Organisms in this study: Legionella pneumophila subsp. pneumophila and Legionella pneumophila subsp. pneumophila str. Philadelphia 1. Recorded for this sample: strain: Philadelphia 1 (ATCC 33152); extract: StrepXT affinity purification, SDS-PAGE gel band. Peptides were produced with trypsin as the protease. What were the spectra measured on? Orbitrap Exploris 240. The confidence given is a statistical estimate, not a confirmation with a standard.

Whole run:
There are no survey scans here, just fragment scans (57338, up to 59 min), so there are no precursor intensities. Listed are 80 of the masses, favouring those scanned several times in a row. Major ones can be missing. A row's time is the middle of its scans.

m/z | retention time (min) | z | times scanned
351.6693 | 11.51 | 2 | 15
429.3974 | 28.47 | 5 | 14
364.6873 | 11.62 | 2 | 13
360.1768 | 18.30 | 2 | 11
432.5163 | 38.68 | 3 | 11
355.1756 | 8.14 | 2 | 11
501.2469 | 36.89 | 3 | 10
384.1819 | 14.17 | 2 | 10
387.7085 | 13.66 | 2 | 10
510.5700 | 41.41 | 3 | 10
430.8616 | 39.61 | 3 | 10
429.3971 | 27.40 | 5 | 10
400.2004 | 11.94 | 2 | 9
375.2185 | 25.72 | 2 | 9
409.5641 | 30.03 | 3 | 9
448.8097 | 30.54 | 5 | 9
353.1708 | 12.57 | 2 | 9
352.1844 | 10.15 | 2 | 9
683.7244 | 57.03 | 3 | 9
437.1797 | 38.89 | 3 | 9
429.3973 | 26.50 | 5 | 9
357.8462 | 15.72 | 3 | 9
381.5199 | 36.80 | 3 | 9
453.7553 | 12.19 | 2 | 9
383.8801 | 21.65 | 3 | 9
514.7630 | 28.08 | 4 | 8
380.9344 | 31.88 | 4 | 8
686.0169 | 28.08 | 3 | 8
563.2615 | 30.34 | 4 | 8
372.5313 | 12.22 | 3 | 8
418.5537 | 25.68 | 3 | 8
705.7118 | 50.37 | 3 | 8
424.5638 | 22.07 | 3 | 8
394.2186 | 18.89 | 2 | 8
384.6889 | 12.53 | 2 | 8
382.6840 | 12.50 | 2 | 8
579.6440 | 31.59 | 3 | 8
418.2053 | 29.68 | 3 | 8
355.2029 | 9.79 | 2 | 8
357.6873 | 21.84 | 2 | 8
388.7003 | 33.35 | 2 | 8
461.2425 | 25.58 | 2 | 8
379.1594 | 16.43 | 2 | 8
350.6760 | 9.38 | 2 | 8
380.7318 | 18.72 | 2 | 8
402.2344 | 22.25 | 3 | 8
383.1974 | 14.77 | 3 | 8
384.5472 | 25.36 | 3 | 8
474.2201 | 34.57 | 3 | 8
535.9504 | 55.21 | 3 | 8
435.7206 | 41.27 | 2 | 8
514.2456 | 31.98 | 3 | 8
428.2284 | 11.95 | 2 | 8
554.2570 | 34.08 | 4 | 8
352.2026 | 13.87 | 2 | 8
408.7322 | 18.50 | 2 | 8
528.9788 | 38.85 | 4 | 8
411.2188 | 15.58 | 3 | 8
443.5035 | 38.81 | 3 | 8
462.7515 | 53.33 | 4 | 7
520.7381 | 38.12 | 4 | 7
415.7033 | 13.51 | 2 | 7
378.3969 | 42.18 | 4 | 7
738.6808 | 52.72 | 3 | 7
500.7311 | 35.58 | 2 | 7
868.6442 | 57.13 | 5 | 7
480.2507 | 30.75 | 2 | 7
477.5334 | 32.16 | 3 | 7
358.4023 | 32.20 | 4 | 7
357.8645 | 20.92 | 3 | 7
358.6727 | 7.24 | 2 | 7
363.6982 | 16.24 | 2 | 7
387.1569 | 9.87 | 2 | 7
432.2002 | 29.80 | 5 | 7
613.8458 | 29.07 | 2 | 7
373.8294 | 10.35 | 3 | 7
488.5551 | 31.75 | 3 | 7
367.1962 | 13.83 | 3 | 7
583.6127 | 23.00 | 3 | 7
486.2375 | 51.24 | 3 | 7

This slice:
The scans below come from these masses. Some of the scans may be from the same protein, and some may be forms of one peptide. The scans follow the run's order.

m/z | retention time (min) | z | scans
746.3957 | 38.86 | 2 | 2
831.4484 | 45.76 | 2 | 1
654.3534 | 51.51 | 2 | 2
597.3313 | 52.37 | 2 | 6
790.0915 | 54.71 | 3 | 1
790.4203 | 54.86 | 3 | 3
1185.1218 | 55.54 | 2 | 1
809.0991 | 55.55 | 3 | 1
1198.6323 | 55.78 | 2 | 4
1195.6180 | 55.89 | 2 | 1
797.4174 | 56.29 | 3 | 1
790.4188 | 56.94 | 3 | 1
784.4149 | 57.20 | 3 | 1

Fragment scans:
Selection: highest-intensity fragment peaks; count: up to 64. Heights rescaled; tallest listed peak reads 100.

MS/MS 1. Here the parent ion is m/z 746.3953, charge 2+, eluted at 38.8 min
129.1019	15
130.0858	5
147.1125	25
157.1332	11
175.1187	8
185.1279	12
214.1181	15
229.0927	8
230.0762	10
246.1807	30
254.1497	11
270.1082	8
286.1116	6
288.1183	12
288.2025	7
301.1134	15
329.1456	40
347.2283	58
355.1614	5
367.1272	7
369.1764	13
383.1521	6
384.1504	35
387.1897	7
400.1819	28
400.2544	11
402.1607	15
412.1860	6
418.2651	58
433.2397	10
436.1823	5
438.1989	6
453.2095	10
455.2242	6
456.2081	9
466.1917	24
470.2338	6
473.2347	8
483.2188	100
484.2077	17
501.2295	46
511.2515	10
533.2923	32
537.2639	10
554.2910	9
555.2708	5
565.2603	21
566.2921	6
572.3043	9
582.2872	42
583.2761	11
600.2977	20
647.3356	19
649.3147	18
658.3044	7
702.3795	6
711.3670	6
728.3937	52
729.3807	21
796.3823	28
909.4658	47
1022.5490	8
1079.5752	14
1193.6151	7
Possible identities:
* IANNGILFSESAQK	99%
From: Propionyl CoA carboxylase beta subunit (lpg1827, Q5ZUH1)
Fragment annotation: 147.1125 (y1), 433.2397 (y4), 649.3147 (y6), 796.3823 (y7), 909.4658 (y8), 1022.5490 (y9), 1079.5752 (y10), 1193.6151 (y11), 185.1279 (b2), 470.2338 (b5), 129.1019 (y1-H2O), 130.0858 (y1-NH3), 453.2095 (b5-NH3), 566.2921 (b6-NH3), 157.1332 (a2)

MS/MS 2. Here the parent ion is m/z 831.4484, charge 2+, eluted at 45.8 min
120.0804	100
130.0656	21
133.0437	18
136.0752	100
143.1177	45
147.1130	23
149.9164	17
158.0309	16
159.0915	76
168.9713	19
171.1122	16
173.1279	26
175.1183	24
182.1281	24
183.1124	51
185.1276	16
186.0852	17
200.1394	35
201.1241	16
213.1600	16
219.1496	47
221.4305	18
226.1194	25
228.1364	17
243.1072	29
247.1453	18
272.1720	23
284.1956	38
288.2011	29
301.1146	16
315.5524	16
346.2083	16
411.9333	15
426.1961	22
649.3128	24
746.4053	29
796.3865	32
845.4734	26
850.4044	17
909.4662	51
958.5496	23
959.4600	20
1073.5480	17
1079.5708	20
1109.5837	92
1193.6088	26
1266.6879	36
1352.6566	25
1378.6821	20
Compared with scan 1, this peptide measures about 170.11 Da heavier. Recurring here: scan 1's y1, y6, y7, y8, y10 and y11.
Possible identities:
* GIIANNGILFSESAQK	99%
From: Propionyl CoA carboxylase beta subunit (lpg1827, Q5ZUH1)
Fragment annotation: 147.1130 (y1), 346.2083 (y3), 649.3128 (y6), 796.3865 (y7), 909.4662 (y8), 1079.5708 (y10), 1193.6088 (y11), 1378.6821 (y13), 171.1122 (b2), 284.1956 (b3), 143.1177 (a2), 120.0804 (imm. F)

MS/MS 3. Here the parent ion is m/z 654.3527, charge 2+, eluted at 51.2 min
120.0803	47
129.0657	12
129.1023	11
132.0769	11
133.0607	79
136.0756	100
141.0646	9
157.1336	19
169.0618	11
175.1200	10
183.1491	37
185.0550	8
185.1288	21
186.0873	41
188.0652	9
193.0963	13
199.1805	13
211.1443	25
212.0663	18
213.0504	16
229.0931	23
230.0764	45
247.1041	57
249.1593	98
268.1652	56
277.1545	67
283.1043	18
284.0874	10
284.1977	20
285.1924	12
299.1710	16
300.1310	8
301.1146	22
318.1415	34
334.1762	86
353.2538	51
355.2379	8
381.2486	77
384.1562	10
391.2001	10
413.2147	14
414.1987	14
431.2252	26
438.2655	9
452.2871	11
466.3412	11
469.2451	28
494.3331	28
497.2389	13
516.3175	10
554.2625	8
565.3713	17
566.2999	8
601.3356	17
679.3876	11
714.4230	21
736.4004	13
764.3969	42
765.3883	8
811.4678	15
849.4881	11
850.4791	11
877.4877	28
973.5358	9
Possible identities:
* LYGYPIGIIANN	99%
From: Propionyl CoA carboxylase beta subunit (lpg1827, Q5ZUH1)
Fragment annotation: 133.0607 (y1), 247.1041 (y2), 318.1415 (y3), 431.2252 (y4), 601.3356 (y6), 811.4678 (y8), 277.1545 (b2), 334.1762 (b3), 497.2389 (b4), 764.3969 (b7), 877.4877 (b8), 229.0931 (y2-H2O), 230.0764 (y2-NH3), 300.1310 (y3-H2O), 301.1146 (y3-NH3), 413.2147 (y4-H2O), 414.1987 (y4-NH3), 249.1593 (a2), 469.2451 (a4), 736.4004 (a7), 849.4881 (a8), 157.1336 (internal IA-CO), 183.1491 (internal PI-CO), 185.1288 (internal IA), 186.0873 (internal AN), 211.1443 (internal PI), 268.1652 (internal PIG), 284.1977 (internal IGI), 299.1710 (internal IAN), 381.2486 (internal PIGI), 384.1562 (internal YGY), 494.3331 (internal PIGII), 565.3713 (internal PIGIIA), 136.0756 (imm. Y)

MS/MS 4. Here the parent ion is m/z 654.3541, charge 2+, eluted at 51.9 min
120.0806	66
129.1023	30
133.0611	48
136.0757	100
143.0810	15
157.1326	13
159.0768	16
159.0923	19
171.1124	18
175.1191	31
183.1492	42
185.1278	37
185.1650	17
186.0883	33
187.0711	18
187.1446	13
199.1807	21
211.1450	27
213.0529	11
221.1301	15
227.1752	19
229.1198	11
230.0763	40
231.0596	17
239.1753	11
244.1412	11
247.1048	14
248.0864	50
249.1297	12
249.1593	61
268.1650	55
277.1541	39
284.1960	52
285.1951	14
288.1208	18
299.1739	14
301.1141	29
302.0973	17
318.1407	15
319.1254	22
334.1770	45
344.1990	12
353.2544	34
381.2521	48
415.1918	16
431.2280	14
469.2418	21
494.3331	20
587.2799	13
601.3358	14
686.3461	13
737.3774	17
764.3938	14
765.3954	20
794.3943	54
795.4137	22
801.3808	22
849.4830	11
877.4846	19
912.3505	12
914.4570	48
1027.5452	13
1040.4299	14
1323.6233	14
Same precursor as scan 3. Recurring here: scan 3's b3, b7, b8, y1, y2, y3, y4 and y6.
Possible identities:
* LYGYPIGIIANN	99%
From: Propionyl CoA carboxylase beta subunit (lpg1827, Q5ZUH1)
Fragment annotation: 133.0611 (y1), 247.1048 (y2), 318.1407 (y3), 431.2280 (y4), 601.3358 (y6), 277.1541 (b2), 334.1770 (b3), 764.3938 (b7), 877.4846 (b8), 230.0763 (y2-NH3), 301.1141 (y3-NH3), 249.1593 (a2), 268.1650 (internal PIG), 284.1960 (internal IGI), 299.1739 (internal IAN), 381.2521 (internal PIGI), 494.3331 (internal PIGII), 136.0757 (imm. Y)

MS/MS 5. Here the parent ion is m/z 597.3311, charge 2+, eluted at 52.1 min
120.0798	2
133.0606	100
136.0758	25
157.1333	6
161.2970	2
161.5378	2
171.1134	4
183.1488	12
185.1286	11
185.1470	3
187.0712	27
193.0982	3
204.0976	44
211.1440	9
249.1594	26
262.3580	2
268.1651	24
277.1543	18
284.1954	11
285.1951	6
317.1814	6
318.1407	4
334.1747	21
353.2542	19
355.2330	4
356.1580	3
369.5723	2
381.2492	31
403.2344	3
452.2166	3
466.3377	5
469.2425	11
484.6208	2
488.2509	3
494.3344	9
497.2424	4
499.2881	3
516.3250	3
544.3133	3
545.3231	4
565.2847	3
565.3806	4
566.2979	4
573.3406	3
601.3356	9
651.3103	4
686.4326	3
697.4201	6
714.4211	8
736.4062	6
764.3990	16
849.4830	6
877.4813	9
Against scan 3, this peptide measures about 114.04 Da lighter. Shared peaks include that scan's b2, b3, b4, b7, b8 and y1. Shifted by that mass: that scan's y3 to 204.0976 (y2 here), y4 to 317.1814 (y3 here), y8 to 697.4201 (y7 here).
Possible identities:
* LYGYPIGIIAN	99%
From: Propionyl CoA carboxylase beta subunit (lpg1827, Q5ZUH1)
Fragment annotation: 133.0606 (y1), 204.0976 (y2), 317.1814 (y3), 697.4201 (y7), 277.1543 (b2), 334.1747 (b3), 497.2424 (b4), 764.3990 (b7), 877.4813 (b8), 187.0712 (y2-NH3), 249.1594 (a2), 469.2425 (a4), 736.4062 (a7), 849.4830 (a8), 157.1333 (internal IA-CO), 171.1134 (internal IG), 183.1488 (internal PI-CO), 185.1286 (internal IA), 211.1440 (internal PI), 268.1651 (internal PIG), 284.1954 (internal IGI), 355.2330 (internal GIIA), 381.2492 (internal PIGI), 494.3344 (internal PIGII), 136.0758 (imm. Y)

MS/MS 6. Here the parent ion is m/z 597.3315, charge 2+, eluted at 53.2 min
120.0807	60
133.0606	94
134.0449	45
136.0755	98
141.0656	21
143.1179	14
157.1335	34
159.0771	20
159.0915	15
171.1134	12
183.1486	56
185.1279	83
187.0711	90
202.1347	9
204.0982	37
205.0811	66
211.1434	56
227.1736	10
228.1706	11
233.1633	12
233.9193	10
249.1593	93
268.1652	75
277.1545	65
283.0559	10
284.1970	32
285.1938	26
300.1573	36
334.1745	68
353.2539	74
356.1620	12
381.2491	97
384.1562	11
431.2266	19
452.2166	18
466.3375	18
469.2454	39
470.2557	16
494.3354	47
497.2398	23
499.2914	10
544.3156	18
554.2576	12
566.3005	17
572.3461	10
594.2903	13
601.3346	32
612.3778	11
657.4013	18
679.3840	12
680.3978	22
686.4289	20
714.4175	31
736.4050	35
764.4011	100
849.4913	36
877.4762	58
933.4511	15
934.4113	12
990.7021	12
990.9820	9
The same precursor as scan 5. Shared peaks include scan 5's b2, b3, b4, b7, b8, y1 and y2.
Possible identities:
* LYGYPIGIIAN	99%
From: Propionyl CoA carboxylase beta subunit (lpg1827, Q5ZUH1)
Fragment annotation: 133.0606 (y1), 204.0982 (y2), 277.1545 (b2), 334.1745 (b3), 497.2398 (b4), 594.2903 (b5), 764.4011 (b7), 877.4762 (b8), 187.0711 (y2-NH3), 300.1573 (y3-NH3), 470.2557 (y5-NH3), 680.3978 (y7-NH3), 249.1593 (a2), 469.2454 (a4), 566.3005 (a5), 736.4050 (a7), 849.4913 (a8), 268.1652 (internal PIG), 284.1970 (internal IGI), 381.2491 (internal PIGI), 384.1562 (internal YGY), 431.2266 (internal GYPI), 494.3354 (internal PIGII), 136.0755 (imm. Y)

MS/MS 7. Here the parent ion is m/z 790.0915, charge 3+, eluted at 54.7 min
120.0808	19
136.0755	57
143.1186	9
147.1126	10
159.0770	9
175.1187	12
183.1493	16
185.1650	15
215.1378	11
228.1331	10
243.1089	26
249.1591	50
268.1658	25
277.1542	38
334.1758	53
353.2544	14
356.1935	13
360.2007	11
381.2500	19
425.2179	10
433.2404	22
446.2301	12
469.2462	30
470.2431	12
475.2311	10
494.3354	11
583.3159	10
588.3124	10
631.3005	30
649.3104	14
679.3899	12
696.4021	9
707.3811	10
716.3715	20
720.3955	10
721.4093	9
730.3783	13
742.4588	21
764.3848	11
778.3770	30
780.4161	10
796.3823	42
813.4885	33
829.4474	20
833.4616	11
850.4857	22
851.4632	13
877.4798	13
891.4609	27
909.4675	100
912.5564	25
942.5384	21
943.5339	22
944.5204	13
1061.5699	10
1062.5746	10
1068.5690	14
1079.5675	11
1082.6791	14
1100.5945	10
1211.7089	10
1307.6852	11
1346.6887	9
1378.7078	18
Compared with scan 2, the neutral mass is about 706.37 Da heavier. Shared peaks include scan 2's y1, y6, y7, y8 and y10. Moved by the same mass: scan 2's b2 to 877.4798 (b8 here).
Possible identities:
* LYGYPIGIIANNGILFSESAQK	99%
From: Propionyl CoA carboxylase beta subunit (lpg1827, Q5ZUH1)
Fragment annotation: 147.1126 (y1), 433.2404 (y4), 649.3104 (y6), 796.3823 (y7), 909.4675 (y8), 1079.5675 (y10), 277.1542 (b2), 334.1758 (b3), 707.3811 (b6), 877.4798 (b8), 631.3005 (y6-H2O), 778.3770 (y7-H2O), 891.4609 (y8-H2O), 446.2301 (y8-H2O^2), 1061.5699 (y10-H2O), 249.1591 (a2), 159.0770 (internal SA), 268.1658 (internal PIG), 381.2500 (internal PIGI), 494.3354 (internal PIGII), 120.0808 (imm. F), 136.0755 (imm. Y), 1062.5746 (y10-H2O isotope)
Apparently also in the isolation window: NQILNLTTDNANILLQIDNAR (3+), giving 175.1187 (y1), 243.1089 (b2), 356.1935 (b3), 360.2007 (y3), 583.3159 (b5), 588.3124 (y5), 696.4021 (b6), 716.3715 (y6), 829.4474 (y7), 942.5384 (y8)

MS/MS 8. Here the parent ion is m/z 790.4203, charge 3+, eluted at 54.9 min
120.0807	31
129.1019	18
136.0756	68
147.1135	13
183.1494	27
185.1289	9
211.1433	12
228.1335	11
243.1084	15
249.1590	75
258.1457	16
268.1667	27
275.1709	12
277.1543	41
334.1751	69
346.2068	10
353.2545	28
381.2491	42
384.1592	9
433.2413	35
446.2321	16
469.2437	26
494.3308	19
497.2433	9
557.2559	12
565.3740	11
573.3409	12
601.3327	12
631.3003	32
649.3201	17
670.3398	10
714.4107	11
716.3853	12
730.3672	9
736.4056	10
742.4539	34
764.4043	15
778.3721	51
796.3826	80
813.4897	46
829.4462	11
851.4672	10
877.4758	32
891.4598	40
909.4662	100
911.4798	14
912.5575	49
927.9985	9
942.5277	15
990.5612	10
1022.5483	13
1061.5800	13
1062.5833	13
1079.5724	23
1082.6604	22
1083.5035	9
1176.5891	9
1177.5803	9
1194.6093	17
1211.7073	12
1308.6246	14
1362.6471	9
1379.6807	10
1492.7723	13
Against scan 7, the neutral mass is about 0.99 Da heavier. Shared peaks include scan 7's b3, b8, y1, y4, y6, y7, y8 and y10.
Possible identities:
* LYGYPIGIIANN[Deamidated]GILFSESAQK	95%
From: Propionyl CoA carboxylase beta subunit (lpg1827, Q5ZUH1)
Fragment annotation: 147.1135 (y1), 275.1709 (y2), 346.2068 (y3), 433.2413 (y4), 649.3201 (y6), 796.3826 (y7), 909.4662 (y8), 1022.5483 (y9), 1079.5724 (y10), 1194.6093 (y11), 1308.6246 (y12), 1379.6807 (y13), 1492.7723 (y14), 277.1543 (b2), 334.1751 (b3), 497.2433 (b4), 764.4043 (b7), 877.4758 (b8), 990.5612 (b9), 129.1019 (y1-H2O), 258.1457 (y2-NH3), 631.3003 (y6-H2O), 778.3721 (y7-H2O), 891.4598 (y8-H2O), 446.2321 (y8-H2O^2), 1061.5800 (y10-H2O), 1176.5891 (y11-H2O), 1177.5803 (y11-NH3), 1362.6471 (y13-NH3), 927.9985 (y18-H2O^2), 249.1590 (a2), 469.2437 (a4), 736.4056 (a7), 183.1494 (internal PI-CO), 185.1289 (internal IA), 211.1433 (internal PI), 268.1667 (internal PIG), 381.2491 (internal PIGI), 494.3308 (internal PIGII), 565.3740 (internal PIGIIA), 120.0807 (imm. F), 136.0756 (imm. Y), 1062.5833 (y10-H2O isotope)

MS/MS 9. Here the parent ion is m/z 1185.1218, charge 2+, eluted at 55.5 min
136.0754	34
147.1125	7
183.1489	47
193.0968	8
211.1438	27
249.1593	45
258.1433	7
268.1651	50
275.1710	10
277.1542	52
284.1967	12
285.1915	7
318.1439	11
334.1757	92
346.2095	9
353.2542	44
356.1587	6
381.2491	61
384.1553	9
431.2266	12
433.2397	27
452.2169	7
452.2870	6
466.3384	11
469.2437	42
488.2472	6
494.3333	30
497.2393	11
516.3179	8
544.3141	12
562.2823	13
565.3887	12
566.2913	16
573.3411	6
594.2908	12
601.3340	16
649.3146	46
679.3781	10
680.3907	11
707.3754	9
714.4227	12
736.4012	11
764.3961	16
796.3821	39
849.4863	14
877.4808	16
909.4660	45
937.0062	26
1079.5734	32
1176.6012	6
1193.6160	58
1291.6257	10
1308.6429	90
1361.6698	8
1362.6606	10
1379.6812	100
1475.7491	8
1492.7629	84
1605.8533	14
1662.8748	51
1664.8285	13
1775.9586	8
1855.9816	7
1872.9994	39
The same neutral mass as scan 8, at another charge. A modification may sit on another residue here, which would move the fragments between the two sites. Recurring here: that scan's y4, y6, y7, y8, y10, y12, y13 and y14.
Possible identities:
* LYGYPIGIIAN[Deamidated]NGILFSESAQK	90%
* LYGYPIGIIANN[Deamidated]GILFSESAQK	5%
From: Propionyl CoA carboxylase beta subunit (lpg1827, Q5ZUH1)
Fragment annotation, assuming the first: 147.1125 (y1), 275.1710 (y2), 346.2095 (y3), 433.2397 (y4), 562.2823 (y5), 649.3146 (y6), 796.3821 (y7), 909.4660 (y8), 1079.5734 (y10), 1193.6160 (y11), 1308.6429 (y12), 1379.6812 (y13), 1492.7629 (y14), 1605.8533 (y15), 1662.8748 (y16), 1775.9586 (y17), 1872.9994 (y18), 937.0062 (y18^2), 277.1542 (b2), 334.1757 (b3), 497.2393 (b4), 594.2908 (b5), 707.3754 (b6), 764.3961 (b7), 877.4808 (b8), 258.1433 (y2-NH3), 1291.6257 (y12-NH3), 1361.6698 (y13-H2O), 1362.6606 (y13-NH3), 1475.7491 (y14-NH3), 1855.9816 (y18-NH3), 249.1593 (a2), 469.2437 (a4), 679.3781 (a6), 736.4012 (a7), 849.4863 (a8), 1176.6012 (parent-NH3^2), 183.1489 (internal PI-CO), 211.1438 (internal PI), 268.1651 (internal PIG), 284.1967 (internal IGI), 318.1439 (internal GYP), 381.2491 (internal PIGI), 384.1553 (internal YGY), 431.2266 (internal GYPI), 494.3333 (internal PIGII), 136.0754 (imm. Y)

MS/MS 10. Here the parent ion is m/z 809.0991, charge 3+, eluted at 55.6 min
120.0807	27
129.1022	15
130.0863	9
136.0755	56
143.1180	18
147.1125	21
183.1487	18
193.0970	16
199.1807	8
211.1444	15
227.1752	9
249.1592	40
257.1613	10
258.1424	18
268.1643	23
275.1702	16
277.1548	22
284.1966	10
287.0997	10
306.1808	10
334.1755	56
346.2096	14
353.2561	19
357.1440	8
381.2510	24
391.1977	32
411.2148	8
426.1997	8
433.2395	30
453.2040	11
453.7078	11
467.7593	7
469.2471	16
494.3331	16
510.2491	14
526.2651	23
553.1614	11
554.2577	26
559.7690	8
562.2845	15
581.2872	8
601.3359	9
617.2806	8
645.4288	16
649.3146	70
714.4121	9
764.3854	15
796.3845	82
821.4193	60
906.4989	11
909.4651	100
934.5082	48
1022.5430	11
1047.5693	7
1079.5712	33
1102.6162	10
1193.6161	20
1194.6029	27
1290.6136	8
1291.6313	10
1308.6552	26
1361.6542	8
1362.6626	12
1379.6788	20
Relative to scan 7, this peptide measures about 57.02 Da heavier. Recurring here: that scan's y1, y4, y6, y7, y8 and y10. Moved by the same mass: scan 7's b2 to 334.1755, b3 to 391.1977, b8 to 934.5082.
Possible identities:
* [Carbamidomethyl]-LYGYPIGIIANNGILFSESAQK	70%
From: Propionyl CoA carboxylase beta subunit (lpg1827, Q5ZUH1), if the peptide is right
Fragment annotation: 147.1125 (y1), 275.1702 (y2), 346.2096 (y3), 433.2395 (y4), 562.2845 (y5), 649.3146 (y6), 796.3845 (y7), 909.4651 (y8), 1022.5430 (y9), 1079.5712 (y10), 1193.6161 (y11), 334.1755 (b2), 391.1977 (b3), 554.2577 (b4), 764.3854 (b6), 821.4193 (b7), 934.5082 (b8), 129.1022 (y1-H2O), 130.0863 (y1-NH3), 257.1613 (y2-H2O), 258.1424 (y2-NH3), 1290.6136 (y12-NH3), 1361.6542 (y13-NH3), 143.1180 (a1), 306.1808 (a2), 526.2651 (a4), 183.1487 (internal PI-CO), 199.1807 (internal II-CO), 211.1444 (internal PI), 227.1752 (internal II), 268.1643 (internal PIG), 284.1966 (internal IGI), 381.2510 (internal PIGI), 494.3331 (internal PIGII), 120.0807 (imm. F), 136.0755 (imm. Y), 1362.6626 (y13-NH3 isotope)

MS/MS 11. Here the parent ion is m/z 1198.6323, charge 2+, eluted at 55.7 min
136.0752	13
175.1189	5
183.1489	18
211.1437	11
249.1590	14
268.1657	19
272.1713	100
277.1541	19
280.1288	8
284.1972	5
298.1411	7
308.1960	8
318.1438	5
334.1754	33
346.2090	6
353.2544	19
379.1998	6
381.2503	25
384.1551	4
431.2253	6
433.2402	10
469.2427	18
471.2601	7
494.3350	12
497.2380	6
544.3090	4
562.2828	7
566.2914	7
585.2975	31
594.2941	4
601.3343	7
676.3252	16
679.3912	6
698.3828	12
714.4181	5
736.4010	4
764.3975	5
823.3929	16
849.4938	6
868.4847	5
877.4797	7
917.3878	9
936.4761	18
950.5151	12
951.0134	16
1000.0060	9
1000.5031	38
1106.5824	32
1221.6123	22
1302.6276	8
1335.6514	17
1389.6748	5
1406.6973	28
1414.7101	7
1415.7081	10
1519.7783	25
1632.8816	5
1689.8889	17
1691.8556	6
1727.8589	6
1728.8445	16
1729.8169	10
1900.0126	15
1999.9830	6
Compared with scan 7, the neutral mass is about 28.00 Da heavier. Shared peaks include that scan's b2, b3, b8 and y4.
Possible identities:
* LYGYPIGIIANNGILFS[Formyl]ESAQK	80%
From: Propionyl CoA carboxylase beta subunit (lpg1827, Q5ZUH1), if the peptide is right
Fragment annotation: 346.2090 (y3), 433.2402 (y4), 562.2828 (y5), 1221.6123 (y11), 1335.6514 (y12), 1406.6973 (y13), 1519.7783 (y14), 1689.8889 (y16), 1900.0126 (y18), 950.5151 (y18^2), 277.1541 (b2), 334.1754 (b3), 497.2380 (b4), 594.2941 (b5), 764.3975 (b7), 877.4797 (b8), 1389.6748 (y13-NH3), 249.1590 (a2), 469.2427 (a4), 736.4010 (a7), 268.1657 (internal PIG), 284.1972 (internal IGI), 318.1438 (internal GYP), 381.2503 (internal PIGI), 384.1551 (internal YGY), 431.2253 (internal GYPI), 494.3350 (internal PIGII), 136.0752 (imm. Y), 951.0134 (y18^2 isotope)

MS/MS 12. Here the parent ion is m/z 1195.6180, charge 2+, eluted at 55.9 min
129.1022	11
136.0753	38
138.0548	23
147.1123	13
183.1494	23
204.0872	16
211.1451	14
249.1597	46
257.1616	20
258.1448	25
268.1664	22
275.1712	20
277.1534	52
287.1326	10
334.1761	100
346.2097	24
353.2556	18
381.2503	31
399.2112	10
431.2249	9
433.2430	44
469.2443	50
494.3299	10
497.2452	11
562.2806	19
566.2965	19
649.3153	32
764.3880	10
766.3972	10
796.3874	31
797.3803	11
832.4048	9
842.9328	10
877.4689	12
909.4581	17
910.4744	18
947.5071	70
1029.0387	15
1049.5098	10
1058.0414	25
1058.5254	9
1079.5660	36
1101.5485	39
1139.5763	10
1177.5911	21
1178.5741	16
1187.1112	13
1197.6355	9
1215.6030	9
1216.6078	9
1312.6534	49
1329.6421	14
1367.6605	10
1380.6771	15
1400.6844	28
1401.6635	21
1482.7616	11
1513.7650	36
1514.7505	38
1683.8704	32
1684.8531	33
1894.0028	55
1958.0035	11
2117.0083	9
Possible identities: unidentified

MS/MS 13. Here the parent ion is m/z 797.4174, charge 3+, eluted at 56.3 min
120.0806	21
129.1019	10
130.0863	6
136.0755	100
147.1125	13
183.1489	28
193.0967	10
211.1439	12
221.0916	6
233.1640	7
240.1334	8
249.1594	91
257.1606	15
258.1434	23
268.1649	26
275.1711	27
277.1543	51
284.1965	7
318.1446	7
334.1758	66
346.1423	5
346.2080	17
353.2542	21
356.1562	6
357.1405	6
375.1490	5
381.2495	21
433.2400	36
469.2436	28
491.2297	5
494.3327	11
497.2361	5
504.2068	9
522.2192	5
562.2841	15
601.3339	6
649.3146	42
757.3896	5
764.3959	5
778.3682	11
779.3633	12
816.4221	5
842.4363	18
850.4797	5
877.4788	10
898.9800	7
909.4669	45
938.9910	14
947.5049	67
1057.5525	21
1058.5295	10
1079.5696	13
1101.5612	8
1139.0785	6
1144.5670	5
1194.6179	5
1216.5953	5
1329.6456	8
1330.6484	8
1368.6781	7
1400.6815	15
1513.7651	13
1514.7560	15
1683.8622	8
Possible identities: no confident match

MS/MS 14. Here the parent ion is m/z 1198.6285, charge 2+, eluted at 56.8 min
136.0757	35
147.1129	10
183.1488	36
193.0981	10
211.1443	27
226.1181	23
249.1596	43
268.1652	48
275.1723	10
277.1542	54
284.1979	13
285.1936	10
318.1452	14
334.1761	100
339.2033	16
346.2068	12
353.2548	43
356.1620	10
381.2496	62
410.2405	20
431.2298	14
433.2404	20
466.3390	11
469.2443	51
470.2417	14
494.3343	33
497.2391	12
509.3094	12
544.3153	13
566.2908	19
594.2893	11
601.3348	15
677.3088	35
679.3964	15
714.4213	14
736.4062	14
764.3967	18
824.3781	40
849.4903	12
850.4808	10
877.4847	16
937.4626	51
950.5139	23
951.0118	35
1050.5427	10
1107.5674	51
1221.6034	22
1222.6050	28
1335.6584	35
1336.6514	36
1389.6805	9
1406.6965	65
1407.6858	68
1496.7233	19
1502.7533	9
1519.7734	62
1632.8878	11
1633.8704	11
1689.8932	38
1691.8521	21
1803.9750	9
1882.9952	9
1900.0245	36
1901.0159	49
Relative to scan 7, the neutral mass is about 27.99 Da heavier. The peaks in common include that scan's b2, b3, b8, y1 and y4. Shifted by that mass: that scan's y6 to 677.3088, y7 to 824.3781, y8 to 937.4626, y10 to 1107.5674.
Possible identities:
* LYGYPIGIIANNGILFS[Formyl]ESAQK	85%
From: Propionyl CoA carboxylase beta subunit (lpg1827, Q5ZUH1)
Fragment annotation: 147.1129 (y1), 275.1723 (y2), 346.2068 (y3), 433.2404 (y4), 677.3088 (y6), 824.3781 (y7), 937.4626 (y8), 1050.5427 (y9), 1107.5674 (y10), 1221.6034 (y11), 1335.6584 (y12), 1406.6965 (y13), 1519.7734 (y14), 1689.8932 (y16), 1900.0245 (y18), 950.5139 (y18^2), 277.1542 (b2), 334.1761 (b3), 497.2391 (b4), 594.2893 (b5), 764.3967 (b7), 877.4847 (b8), 1389.6805 (y13-NH3), 1502.7533 (y14-NH3), 1882.9952 (y18-NH3), 249.1596 (a2), 469.2443 (a4), 736.4062 (a7), 849.4903 (a8), 183.1488 (internal PI-CO), 211.1443 (internal PI), 268.1652 (internal PIG), 284.1979 (internal IGI), 318.1452 (internal GYP), 381.2496 (internal PIGI), 431.2298 (internal GYPI), 494.3343 (internal PIGII), 136.0757 (imm. Y), 951.0118 (y18^2 isotope), 1222.6050 (y11 isotope), 1336.6514 (y12 isotope), 1901.0159 (y18 isotope)

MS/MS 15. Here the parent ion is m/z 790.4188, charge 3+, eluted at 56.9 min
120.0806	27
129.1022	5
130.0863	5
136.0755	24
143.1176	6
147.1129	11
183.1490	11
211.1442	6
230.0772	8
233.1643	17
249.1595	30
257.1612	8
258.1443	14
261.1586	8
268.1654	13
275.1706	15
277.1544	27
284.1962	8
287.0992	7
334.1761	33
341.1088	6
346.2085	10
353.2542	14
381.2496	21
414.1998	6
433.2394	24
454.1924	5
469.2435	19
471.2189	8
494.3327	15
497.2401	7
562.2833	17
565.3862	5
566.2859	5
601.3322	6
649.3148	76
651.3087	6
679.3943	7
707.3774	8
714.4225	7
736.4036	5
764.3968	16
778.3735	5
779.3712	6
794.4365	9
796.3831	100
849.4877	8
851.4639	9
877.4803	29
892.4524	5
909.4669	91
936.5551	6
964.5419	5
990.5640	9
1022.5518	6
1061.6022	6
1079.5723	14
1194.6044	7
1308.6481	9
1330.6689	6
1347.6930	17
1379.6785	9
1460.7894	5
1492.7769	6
Same precursor as scan 8, but 2 min later. Recurring here: scan 8's y6, y7, y8, y9, y10, y11, y12 and y13.
Possible identities:
* LYGYPIGIIANN[Deamidated]GILFSESAQK	95%
* LYGYPIGIIAN[Deamidated]NGILFSESAQK	5%
From: Propionyl CoA carboxylase beta subunit (lpg1827, Q5ZUH1)
Fragment annotation, assuming the first: 147.1129 (y1), 275.1706 (y2), 346.2085 (y3), 433.2394 (y4), 562.2833 (y5), 649.3148 (y6), 796.3831 (y7), 909.4669 (y8), 1022.5518 (y9), 1079.5723 (y10), 1194.6044 (y11), 1308.6481 (y12), 1379.6785 (y13), 277.1544 (b2), 334.1761 (b3), 497.2401 (b4), 707.3774 (b6), 764.3968 (b7), 877.4803 (b8), 990.5640 (b9), 1061.6022 (b10), 1347.6930 (b13), 1460.7894 (b14), 129.1022 (y1-H2O), 130.0863 (y1-NH3), 257.1612 (y2-H2O), 258.1443 (y2-NH3), 778.3735 (y7-H2O), 1330.6689 (b13-NH3), 249.1595 (a2), 469.2435 (a4), 736.4036 (a7), 849.4877 (a8), 183.1490 (internal PI-CO), 211.1442 (internal PI), 230.0772 (internal NN[Deamidated]), 233.1643 (internal LF-CO), 261.1586 (internal LF), 268.1654 (internal PIG), 284.1962 (internal IGI), 287.0992 (internal NN[Deamidated]G), 381.2496 (internal PIGI), 414.1998 (internal IANN[Deamidated]), 494.3327 (internal PIGII), 120.0806 (imm. F), 136.0755 (imm. Y)

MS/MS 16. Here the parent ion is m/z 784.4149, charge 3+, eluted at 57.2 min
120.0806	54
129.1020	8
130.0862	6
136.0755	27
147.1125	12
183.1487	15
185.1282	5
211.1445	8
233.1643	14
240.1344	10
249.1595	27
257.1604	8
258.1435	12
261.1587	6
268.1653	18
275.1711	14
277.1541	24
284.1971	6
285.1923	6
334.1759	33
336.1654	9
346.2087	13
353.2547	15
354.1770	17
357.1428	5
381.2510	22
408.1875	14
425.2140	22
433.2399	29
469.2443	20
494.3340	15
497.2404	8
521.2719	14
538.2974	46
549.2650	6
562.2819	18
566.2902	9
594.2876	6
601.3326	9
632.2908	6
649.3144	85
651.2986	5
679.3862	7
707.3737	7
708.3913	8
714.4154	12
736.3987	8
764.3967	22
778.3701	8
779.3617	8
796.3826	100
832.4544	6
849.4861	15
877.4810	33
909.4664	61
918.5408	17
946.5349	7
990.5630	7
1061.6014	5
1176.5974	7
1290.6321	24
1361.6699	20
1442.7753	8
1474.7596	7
Possible identities:
* LYGYPIGIIANN[Ammonia-loss]GILFSESAQK	50%
* LYGYPIGIIAN[Ammonia-loss]NGILFSESAQK	25%
From: Propionyl CoA carboxylase beta subunit (lpg1827, Q5ZUH1), if the peptide is right
Fragment annotation, assuming the first: 147.1125 (y1), 275.1711 (y2), 346.2087 (y3), 433.2399 (y4), 562.2819 (y5), 649.3144 (y6), 796.3826 (y7), 909.4664 (y8), 1176.5974 (y11), 1290.6321 (y12), 1361.6699 (y13), 1474.7596 (y14), 277.1541 (b2), 334.1759 (b3), 497.2404 (b4), 594.2876 (b5), 707.3737 (b6), 764.3967 (b7), 877.4810 (b8), 990.5630 (b9), 1061.6014 (b10), 1442.7753 (b14), 129.1020 (y1-H2O), 130.0862 (y1-NH3), 257.1604 (y2-H2O), 258.1435 (y2-NH3), 632.2908 (y6-NH3), 778.3701 (y7-H2O), 779.3617 (y7-NH3), 249.1595 (a2), 469.2443 (a4), 736.3987 (a7), 849.4861 (a8), 183.1487 (internal PI-CO), 185.1282 (internal IA), 211.1445 (internal PI), 233.1643 (internal LF-CO), 261.1587 (internal LF), 268.1653 (internal PIG), 284.1971 (internal IGI), 381.2510 (internal PIGI), 494.3340 (internal PIGII), 120.0806 (imm. F), 136.0755 (imm. Y)

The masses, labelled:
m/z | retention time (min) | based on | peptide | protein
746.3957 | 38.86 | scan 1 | IANNGILFSESAQK | Propionyl CoA carboxylase beta subunit (Q5ZUH1)
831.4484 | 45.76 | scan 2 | GIIANNGILFSESAQK | Propionyl CoA carboxylase beta subunit (Q5ZUH1)
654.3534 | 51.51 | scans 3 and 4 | LYGYPIGIIANN | Propionyl CoA carboxylase beta subunit (Q5ZUH1)
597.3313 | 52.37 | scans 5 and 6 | LYGYPIGIIAN | Propionyl CoA carboxylase beta subunit (Q5ZUH1)
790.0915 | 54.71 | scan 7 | LYGYPIGIIANNGILFSESAQK | Propionyl CoA carboxylase beta subunit (Q5ZUH1)
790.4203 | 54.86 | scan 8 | LYGYPIGIIANN[Deamidated]GILFSESAQK | Propionyl CoA carboxylase beta subunit (Q5ZUH1)
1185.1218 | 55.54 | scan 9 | LYGYPIGIIAN[Deamidated]NGILFSESAQK (site uncertain) | Propionyl CoA carboxylase beta subunit (Q5ZUH1)
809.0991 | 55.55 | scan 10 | [Carbamidomethyl]-LYGYPIGIIANNGILFSESAQK (uncertain) | Propionyl CoA carboxylase beta subunit (Q5ZUH1), if the peptide is right
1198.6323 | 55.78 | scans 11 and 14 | LYGYPIGIIANNGILFS[Formyl]ESAQK | Propionyl CoA carboxylase beta subunit (Q5ZUH1)
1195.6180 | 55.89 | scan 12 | unlabelled | -
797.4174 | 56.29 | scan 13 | unlabelled | -
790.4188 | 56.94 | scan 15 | LYGYPIGIIANN[Deamidated]GILFSESAQK (site uncertain) | Propionyl CoA carboxylase beta subunit (Q5ZUH1)
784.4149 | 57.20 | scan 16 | LYGYPIGIIANN[Ammonia-loss]GILFSESAQK (only a guess) | Propionyl CoA carboxylase beta subunit (Q5ZUH1), if the peptide is right

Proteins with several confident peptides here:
- Scans 1, 2, 3, 4, 5, 6, 7, 8, 9, 14 and 15: 5 peptides of Propionyl CoA carboxylase beta subunit (lpg1827, Q5ZUH1). These scans cover residues 334-355 of its 535 residues. Scans 10, 11 and 16 may belong here too.